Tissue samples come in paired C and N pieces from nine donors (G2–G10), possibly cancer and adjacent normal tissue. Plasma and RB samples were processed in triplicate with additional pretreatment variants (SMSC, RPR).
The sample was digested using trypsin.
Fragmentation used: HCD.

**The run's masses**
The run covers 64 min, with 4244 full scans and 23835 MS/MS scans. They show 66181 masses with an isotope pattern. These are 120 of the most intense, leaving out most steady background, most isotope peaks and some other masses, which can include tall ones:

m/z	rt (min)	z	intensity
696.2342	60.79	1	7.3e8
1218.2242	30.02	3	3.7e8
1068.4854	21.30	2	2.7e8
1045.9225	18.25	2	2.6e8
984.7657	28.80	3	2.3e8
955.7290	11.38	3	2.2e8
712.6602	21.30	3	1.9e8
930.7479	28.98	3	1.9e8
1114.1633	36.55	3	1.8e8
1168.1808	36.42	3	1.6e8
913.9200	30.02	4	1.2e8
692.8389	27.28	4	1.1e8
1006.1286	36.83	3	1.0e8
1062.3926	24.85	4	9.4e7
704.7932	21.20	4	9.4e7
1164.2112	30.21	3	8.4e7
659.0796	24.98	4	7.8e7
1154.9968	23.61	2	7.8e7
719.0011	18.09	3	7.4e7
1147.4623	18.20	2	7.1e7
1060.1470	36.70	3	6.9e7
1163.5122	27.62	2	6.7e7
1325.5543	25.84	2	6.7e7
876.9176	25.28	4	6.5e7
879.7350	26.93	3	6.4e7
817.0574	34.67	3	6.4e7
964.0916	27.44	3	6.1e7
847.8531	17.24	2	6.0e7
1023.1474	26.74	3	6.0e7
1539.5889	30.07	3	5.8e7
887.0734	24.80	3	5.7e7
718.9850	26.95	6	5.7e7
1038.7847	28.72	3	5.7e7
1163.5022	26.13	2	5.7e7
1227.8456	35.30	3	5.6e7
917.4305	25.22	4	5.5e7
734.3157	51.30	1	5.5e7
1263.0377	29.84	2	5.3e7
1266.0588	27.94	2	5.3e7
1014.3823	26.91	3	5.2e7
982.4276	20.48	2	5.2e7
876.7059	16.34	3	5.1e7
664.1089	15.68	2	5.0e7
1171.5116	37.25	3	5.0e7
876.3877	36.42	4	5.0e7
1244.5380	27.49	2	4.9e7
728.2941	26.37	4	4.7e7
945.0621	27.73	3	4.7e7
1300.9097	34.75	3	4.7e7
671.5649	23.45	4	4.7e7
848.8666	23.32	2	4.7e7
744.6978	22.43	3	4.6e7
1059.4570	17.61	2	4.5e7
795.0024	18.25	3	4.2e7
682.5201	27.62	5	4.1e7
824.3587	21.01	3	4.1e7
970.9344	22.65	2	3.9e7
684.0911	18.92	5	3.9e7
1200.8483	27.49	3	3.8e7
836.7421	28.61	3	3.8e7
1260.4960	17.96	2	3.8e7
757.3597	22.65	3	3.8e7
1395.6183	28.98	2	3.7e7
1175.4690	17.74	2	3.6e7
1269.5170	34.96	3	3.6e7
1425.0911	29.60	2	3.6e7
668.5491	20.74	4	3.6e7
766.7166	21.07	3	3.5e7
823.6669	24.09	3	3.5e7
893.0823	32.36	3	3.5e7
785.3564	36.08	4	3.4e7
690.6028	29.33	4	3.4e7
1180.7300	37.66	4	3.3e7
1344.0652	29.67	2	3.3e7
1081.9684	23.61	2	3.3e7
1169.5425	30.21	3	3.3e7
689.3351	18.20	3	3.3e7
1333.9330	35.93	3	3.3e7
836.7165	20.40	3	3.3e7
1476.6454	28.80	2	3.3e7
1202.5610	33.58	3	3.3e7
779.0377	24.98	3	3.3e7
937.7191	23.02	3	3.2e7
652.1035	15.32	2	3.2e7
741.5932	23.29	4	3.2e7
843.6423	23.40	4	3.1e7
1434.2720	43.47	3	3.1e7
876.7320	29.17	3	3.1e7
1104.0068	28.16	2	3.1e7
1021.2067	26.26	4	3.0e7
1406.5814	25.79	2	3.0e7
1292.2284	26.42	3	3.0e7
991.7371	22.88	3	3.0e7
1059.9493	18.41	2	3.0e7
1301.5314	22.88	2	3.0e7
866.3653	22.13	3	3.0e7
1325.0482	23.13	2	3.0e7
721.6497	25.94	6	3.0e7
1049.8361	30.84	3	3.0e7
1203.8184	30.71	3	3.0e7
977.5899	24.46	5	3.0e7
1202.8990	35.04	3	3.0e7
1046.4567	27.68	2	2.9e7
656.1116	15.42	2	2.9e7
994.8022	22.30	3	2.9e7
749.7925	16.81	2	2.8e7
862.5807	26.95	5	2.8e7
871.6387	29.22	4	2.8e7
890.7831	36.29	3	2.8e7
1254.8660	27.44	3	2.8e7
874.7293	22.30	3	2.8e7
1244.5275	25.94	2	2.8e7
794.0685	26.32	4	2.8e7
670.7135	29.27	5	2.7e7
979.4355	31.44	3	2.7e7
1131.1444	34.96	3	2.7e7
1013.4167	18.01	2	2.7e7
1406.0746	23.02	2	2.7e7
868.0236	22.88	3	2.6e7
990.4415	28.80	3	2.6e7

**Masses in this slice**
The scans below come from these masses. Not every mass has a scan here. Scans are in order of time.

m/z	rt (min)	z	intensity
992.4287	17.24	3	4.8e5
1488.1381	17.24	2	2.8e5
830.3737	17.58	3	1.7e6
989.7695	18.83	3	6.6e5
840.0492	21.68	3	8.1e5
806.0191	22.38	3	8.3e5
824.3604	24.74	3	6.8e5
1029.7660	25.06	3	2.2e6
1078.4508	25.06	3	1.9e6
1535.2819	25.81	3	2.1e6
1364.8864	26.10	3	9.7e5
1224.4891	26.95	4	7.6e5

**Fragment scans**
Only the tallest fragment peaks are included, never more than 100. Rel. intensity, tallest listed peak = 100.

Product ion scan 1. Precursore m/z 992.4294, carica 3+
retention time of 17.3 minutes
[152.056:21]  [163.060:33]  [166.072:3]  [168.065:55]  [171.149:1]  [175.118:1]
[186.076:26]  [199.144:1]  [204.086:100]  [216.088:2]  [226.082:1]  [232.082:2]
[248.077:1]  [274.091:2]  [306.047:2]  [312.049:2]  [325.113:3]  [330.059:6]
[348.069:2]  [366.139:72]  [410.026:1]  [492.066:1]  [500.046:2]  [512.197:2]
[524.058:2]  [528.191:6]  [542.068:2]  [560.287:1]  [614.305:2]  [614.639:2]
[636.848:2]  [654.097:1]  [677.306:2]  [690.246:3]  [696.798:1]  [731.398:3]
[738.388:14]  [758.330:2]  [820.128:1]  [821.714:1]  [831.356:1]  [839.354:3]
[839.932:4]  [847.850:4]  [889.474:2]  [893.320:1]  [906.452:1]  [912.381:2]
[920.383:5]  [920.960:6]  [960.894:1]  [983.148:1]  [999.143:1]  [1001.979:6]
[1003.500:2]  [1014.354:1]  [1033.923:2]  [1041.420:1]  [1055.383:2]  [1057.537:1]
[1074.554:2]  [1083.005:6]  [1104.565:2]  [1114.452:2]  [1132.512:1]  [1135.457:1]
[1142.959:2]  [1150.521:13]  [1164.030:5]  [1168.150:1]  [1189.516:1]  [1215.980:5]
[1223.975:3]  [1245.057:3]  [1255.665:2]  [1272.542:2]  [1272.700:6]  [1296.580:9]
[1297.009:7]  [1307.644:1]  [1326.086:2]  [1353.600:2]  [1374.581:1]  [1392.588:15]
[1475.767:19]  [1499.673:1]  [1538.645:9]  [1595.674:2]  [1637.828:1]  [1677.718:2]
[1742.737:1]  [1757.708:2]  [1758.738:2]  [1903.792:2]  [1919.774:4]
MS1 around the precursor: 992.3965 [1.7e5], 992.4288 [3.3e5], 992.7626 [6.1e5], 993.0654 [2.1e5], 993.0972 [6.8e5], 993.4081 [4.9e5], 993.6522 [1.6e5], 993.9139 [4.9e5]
Candidate: VVANGTGTQGQLK carrying about 1703 Da of N-glycan of unsettled composition (0.90)
Peak annotations: {"168.065": "HexNAc-2H2O", "171.149": "a_2", "186.076": "HexNAc-H2O", "199.144": "b_2", "204.086": "HexNAc", "366.139": "HexHexNAc", "528.191": "Hex2HexNAc", "560.287": "Y2^3", "614.305": "Y3^3", "614.639": "Y3^3 M+1", "636.848": "Y0^2", "731.398": "y_7", "738.388": "Y1^2", "839.932": "Y2^2", "889.474": "y_9", "920.960": "Y3^2", "1001.979": "Y4^2", "1003.500": "y_10", "1057.537": "y_11-17", "1074.554": "y_11", "1083.005": "Y5^2", "1272.700": "Y0", "1475.767": "Y1"}

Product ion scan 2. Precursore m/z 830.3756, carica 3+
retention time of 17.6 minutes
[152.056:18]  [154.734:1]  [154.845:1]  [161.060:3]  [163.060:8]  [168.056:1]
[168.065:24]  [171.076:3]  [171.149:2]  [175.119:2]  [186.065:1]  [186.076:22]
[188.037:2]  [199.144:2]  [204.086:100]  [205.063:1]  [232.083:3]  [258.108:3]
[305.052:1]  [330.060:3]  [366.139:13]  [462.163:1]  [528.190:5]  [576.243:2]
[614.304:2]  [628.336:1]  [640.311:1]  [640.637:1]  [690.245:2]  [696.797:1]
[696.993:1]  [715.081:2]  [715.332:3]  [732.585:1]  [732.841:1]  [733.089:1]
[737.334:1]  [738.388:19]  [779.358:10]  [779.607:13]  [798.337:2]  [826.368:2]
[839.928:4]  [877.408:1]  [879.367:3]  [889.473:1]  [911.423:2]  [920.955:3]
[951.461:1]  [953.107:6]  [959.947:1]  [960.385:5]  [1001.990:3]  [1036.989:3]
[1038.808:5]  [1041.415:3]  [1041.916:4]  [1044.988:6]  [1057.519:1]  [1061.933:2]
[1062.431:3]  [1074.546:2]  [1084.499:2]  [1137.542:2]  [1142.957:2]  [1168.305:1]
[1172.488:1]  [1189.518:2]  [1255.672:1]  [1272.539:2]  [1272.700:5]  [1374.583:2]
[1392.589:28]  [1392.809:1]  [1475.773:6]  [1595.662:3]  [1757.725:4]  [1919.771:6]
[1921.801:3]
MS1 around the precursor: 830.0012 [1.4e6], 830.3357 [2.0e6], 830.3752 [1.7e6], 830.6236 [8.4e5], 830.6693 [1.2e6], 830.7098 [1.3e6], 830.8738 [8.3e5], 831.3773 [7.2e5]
Candidate: unassigned

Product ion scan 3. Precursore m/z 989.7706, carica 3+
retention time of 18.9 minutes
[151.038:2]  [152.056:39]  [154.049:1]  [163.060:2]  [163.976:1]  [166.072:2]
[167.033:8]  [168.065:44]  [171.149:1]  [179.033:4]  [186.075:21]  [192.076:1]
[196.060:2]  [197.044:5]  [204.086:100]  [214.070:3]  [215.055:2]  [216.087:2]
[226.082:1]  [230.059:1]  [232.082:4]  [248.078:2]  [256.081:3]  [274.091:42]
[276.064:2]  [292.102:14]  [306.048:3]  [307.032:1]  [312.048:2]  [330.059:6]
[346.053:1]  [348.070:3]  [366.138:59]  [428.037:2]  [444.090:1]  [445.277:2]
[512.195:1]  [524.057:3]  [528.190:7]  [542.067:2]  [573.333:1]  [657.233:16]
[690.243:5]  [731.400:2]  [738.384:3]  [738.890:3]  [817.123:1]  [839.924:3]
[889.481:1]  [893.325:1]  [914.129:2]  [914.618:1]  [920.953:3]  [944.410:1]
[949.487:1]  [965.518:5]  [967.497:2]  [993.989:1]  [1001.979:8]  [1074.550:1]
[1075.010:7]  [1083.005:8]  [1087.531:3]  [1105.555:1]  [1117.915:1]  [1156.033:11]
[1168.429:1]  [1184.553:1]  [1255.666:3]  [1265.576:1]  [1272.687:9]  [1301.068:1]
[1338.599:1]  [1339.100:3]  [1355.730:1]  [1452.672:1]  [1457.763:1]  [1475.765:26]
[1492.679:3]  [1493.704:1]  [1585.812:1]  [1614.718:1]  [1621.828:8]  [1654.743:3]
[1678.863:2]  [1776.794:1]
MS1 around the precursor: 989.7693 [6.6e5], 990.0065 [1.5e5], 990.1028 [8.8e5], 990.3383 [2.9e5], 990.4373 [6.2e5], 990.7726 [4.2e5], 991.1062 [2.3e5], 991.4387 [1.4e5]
Candidate: VVAN(HexNAc3Hex4Fuc1NeuAc1)GTGTQGQLK (0.90)
Peak annotations: {"168.065": "HexNAc-2H2O", "171.149": "a_2", "186.075": "HexNAc-H2O", "204.086": "HexNAc", "274.091": "NeuAc-H2O", "292.102": "NeuAc", "366.138": "HexHexNAc", "445.277": "y_4", "512.195": "HexHexNAcFuc", "528.190": "Hex2HexNAc", "573.333": "y_5", "657.233": "HexHexNAcNeuAc", "731.400": "y_7", "738.384": "Y1^2", "738.890": "Y1^2 M+1", "839.924": "Y2^2", "889.481": "y_9", "920.953": "Y3^2", "1001.979": "Y4^2", "1074.550": "y_11", "1083.005": "Y5^2", "1272.687": "Y0", "1475.765": "Y1", "1621.828": "Y1+Fuc", "1678.863": "Y2"}

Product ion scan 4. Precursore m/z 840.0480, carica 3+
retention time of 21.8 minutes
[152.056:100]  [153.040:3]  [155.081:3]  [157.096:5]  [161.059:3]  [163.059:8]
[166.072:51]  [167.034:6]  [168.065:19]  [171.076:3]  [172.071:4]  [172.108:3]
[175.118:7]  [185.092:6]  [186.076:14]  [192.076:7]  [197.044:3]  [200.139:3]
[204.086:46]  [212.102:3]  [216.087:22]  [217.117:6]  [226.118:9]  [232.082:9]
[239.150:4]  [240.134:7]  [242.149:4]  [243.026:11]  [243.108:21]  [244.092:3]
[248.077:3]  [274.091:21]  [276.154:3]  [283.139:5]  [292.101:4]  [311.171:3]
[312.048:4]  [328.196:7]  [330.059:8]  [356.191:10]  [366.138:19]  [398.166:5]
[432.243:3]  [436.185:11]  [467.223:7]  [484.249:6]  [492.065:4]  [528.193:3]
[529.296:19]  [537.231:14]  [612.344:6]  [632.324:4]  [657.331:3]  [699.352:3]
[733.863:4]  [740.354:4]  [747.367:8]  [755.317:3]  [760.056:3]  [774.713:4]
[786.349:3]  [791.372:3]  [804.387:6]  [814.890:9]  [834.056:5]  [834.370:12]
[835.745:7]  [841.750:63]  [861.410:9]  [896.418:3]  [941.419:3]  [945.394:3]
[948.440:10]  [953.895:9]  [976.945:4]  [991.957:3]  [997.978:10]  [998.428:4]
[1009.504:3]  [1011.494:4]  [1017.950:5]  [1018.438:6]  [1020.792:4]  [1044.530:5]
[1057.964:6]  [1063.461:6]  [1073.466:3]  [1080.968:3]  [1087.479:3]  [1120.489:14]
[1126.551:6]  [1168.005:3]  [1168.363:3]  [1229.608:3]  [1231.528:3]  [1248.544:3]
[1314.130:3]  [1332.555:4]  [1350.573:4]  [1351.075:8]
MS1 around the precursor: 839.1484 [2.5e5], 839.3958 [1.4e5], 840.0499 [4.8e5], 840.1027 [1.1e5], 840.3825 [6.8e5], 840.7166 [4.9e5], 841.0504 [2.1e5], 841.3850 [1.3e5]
Candidate: AGNLQKPGQDTC(cam)QGDSGGPLTC(cam)EK (0.99)
Peak annotations: {"212.102": "internal GGP", "243.108": "b_3", "276.154": "y_2", "283.139": "internal PGQ", "328.196": "a_4", "356.191": "b_4", "398.166": "internal PGQD", "436.185": "y_3", "467.223": "b_5-17", "484.249": "b_5", "537.231": "y_4", "612.344": "b_6", "747.367": "y_6", "755.317": "y_14^2", "804.387": "y_7", "834.370": "p-17^3", "861.410": "y_8", "948.440": "y_9", "953.895": "y_18^2", "1009.504": "b_10", "1017.950": "y_19^2", "1063.461": "y_10", "1073.466": "y_20-17^2", "1120.489": "y_11", "1231.528": "y_12-17", "1248.544": "y_12"}

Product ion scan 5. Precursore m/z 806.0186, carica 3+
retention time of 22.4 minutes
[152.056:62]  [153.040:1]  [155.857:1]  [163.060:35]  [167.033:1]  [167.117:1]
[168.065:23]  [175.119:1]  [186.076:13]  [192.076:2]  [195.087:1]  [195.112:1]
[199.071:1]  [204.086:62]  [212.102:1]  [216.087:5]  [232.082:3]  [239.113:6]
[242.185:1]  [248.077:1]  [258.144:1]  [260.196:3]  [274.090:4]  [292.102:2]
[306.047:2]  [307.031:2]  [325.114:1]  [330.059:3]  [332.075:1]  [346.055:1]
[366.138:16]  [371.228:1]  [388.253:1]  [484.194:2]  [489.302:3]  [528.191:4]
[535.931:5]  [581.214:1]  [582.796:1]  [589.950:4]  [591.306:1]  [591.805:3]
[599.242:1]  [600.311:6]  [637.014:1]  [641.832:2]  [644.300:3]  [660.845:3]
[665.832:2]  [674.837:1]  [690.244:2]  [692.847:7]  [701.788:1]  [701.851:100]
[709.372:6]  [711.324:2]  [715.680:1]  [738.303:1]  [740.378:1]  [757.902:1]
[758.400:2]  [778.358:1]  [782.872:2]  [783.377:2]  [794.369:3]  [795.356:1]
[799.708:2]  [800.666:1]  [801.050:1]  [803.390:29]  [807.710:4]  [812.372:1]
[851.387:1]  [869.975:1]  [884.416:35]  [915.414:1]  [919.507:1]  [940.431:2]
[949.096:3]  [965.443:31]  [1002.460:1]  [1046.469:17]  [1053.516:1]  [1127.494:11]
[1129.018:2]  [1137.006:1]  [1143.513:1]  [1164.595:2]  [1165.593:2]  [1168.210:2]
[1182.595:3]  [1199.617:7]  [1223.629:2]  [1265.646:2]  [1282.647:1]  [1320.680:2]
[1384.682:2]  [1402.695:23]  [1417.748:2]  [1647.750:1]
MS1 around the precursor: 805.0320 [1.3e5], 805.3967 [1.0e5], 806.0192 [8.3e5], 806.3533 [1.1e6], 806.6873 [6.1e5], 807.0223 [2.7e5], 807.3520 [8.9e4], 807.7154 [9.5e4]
Candidate: HTNMNLTQLK, glycosylated (about 1216 Da of glycan, composition uncertain) (0.90)
Peak annotations: {"168.065": "HexNAc-2H2O", "186.076": "HexNAc-H2O", "204.086": "HexNAc", "239.113": "b_2", "242.185": "y_2-18", "260.196": "y_2", "366.138": "HexHexNAc", "371.228": "y_3-17", "388.253": "y_3", "484.194": "b_4", "489.302": "y_4", "528.191": "Hex2HexNAc", "535.931": "Y2^3", "581.214": "b_5-17", "589.950": "Y3^3", "600.311": "Y0^2", "701.851": "Y1^2", "711.324": "b_6", "794.369": "b_7-18", "795.356": "b_7-17", "803.390": "Y2^2", "812.372": "b_7", "884.416": "Y3^2", "940.431": "b_8", "965.443": "Y4^2", "1046.469": "Y5^2", "1053.516": "b_9", "1199.617": "Y0", "1402.695": "Y1"}

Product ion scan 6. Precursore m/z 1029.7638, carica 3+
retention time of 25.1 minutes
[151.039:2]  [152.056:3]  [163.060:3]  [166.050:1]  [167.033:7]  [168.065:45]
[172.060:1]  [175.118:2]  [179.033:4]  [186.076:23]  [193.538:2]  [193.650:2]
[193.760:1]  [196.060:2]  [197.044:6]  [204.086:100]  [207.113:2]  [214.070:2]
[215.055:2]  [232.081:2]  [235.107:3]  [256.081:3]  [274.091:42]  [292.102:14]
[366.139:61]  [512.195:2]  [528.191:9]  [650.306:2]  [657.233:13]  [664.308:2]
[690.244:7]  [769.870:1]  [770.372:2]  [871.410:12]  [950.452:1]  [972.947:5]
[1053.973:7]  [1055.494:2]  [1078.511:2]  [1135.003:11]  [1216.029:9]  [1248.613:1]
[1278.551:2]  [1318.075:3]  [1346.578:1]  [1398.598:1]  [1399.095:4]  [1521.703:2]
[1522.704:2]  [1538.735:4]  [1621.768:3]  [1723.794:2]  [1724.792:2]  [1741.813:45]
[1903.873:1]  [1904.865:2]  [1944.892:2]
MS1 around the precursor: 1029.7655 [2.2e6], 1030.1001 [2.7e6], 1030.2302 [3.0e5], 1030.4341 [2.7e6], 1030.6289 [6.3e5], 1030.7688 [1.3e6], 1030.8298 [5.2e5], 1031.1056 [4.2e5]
Candidate: AYVC(cam)GIQNSVSANR, glycosylated (about 1549 Da of glycan, composition uncertain) (0.90)
Peak annotations: {"168.065": "HexNAc-2H2O", "175.118": "y_1", "186.076": "HexNAc-H2O", "204.086": "HexNAc", "207.113": "a_2", "235.107": "b_2", "274.091": "NeuAc-H2O", "292.102": "NeuAc", "366.139": "HexHexNAc", "528.191": "Hex2HexNAc", "657.233": "HexHexNAcNeuAc", "664.308": "b_6", "769.870": "Y0^2", "770.372": "Y0^2 M+1", "871.410": "Y1^2", "972.947": "Y2^2", "1053.973": "Y3^2", "1135.003": "Y4^2", "1216.029": "Y5^2", "1538.735": "Y0", "1741.813": "Y1", "1944.892": "Y2"}

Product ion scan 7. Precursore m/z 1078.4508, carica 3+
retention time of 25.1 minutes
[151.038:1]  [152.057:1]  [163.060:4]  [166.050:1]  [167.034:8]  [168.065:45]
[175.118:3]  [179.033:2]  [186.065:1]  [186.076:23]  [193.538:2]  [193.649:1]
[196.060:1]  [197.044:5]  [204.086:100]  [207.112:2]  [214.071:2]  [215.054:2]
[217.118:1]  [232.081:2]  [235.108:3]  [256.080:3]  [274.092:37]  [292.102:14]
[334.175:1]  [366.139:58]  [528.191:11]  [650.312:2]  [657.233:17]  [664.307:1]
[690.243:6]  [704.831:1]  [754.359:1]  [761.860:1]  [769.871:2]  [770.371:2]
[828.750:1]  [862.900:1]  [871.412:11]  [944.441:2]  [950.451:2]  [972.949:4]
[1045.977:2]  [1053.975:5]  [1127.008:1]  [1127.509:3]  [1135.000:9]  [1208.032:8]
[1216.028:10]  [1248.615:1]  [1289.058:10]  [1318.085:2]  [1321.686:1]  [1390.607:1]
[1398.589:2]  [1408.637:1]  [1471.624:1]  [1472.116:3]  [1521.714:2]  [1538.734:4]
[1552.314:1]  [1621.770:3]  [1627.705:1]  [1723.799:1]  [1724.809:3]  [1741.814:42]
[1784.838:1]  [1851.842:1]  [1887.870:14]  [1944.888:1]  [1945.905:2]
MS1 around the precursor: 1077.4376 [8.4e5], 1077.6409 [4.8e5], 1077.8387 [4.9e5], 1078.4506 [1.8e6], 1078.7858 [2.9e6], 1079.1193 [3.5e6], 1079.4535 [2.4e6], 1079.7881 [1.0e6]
Candidate: AYVC(cam)GIQNSVSAN(HexNAc3Hex4Fuc1NeuAc1)R (0.90)
Peak annotations: {"168.065": "HexNAc-2H2O", "175.118": "y_1", "186.076": "HexNAc-H2O", "204.086": "HexNAc", "207.112": "a_2", "235.108": "b_2", "274.092": "NeuAc-H2O", "292.102": "NeuAc", "334.175": "b_3", "366.139": "HexHexNAc", "528.191": "Hex2HexNAc", "657.233": "HexHexNAcNeuAc", "664.307": "b_6", "769.871": "Y0^2", "770.371": "Y0^2 M+1", "871.412": "Y1^2", "944.441": "Y1+Fuc^2", "972.949": "Y2^2", "1045.977": "Y2+Fuc^2", "1053.975": "Y3^2", "1135.000": "Y4^2", "1216.028": "Y5^2", "1538.734": "Y0", "1741.814": "Y1", "1887.870": "Y1+Fuc", "1944.888": "Y2", "1945.905": "Y2 M+1"}

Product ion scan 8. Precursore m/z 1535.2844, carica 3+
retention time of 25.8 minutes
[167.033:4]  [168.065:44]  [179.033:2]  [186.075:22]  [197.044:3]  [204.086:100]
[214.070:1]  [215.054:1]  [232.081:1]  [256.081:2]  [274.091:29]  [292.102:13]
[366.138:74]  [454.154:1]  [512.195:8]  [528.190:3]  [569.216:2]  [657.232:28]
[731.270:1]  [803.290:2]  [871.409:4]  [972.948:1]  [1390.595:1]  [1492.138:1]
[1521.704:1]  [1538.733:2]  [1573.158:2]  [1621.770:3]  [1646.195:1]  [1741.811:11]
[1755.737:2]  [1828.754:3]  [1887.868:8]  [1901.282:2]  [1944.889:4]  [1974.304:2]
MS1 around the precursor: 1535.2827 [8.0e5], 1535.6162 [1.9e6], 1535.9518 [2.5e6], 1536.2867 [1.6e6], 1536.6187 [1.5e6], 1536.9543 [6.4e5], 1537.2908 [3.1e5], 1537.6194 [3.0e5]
Candidate: unknown

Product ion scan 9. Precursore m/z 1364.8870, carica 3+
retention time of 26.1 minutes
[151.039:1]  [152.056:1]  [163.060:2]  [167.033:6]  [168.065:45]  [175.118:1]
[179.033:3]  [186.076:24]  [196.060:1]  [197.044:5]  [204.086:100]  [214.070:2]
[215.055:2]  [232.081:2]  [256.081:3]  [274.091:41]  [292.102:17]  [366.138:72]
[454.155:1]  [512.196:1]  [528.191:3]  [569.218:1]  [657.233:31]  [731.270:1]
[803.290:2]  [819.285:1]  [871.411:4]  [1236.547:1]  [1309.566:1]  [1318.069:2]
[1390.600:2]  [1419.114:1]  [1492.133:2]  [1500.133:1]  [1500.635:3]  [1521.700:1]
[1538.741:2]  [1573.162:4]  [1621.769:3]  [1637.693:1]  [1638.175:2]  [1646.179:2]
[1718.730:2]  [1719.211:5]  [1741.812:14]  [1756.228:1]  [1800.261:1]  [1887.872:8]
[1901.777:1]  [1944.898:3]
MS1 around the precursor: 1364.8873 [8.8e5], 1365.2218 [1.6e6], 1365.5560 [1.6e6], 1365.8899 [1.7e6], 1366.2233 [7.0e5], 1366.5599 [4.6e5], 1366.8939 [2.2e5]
Candidate: unidentified

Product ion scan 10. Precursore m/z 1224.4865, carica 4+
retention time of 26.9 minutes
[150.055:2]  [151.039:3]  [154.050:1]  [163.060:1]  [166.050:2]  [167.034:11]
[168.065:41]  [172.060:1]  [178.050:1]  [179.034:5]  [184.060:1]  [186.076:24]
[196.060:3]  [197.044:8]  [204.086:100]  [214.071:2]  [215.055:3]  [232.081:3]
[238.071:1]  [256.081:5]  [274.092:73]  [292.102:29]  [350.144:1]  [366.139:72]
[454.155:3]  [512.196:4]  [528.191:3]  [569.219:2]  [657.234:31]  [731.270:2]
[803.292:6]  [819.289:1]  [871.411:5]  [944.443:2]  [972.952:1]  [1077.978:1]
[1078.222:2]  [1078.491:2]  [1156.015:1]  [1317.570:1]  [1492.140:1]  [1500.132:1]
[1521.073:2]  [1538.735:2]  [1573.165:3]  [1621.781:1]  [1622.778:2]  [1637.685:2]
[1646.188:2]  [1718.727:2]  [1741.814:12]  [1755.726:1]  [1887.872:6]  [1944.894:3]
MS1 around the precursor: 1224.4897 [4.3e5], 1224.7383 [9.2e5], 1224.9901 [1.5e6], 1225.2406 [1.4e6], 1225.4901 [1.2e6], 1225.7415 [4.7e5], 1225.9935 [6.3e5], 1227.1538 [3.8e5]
Candidate: no reliable match

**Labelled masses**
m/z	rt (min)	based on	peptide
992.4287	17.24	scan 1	VVANGTGTQGQLK, glycosylated (about 1703 Da of glycan, composition uncertain)
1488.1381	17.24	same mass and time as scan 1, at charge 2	VVANGTGTQGQLK with an N-glycan of about 1703 Da, composition not settled
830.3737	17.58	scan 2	not assigned
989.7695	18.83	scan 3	VVAN(HexNAc3Hex4Fuc1NeuAc1)GTGTQGQLK
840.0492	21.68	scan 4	AGNLQKPGQDTC(cam)QGDSGGPLTC(cam)EK
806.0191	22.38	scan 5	HTNMNLTQLK with an N-glycan of about 1216 Da, composition not settled
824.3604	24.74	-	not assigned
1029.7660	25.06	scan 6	AYVC(cam)GIQNSVSANR plus an N-glycan near 1549 Da; its composition is open
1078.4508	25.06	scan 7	AYVC(cam)GIQNSVSAN(HexNAc3Hex4Fuc1NeuAc1)R
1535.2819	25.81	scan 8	not assigned
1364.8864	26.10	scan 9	not assigned
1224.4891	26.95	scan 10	not assigned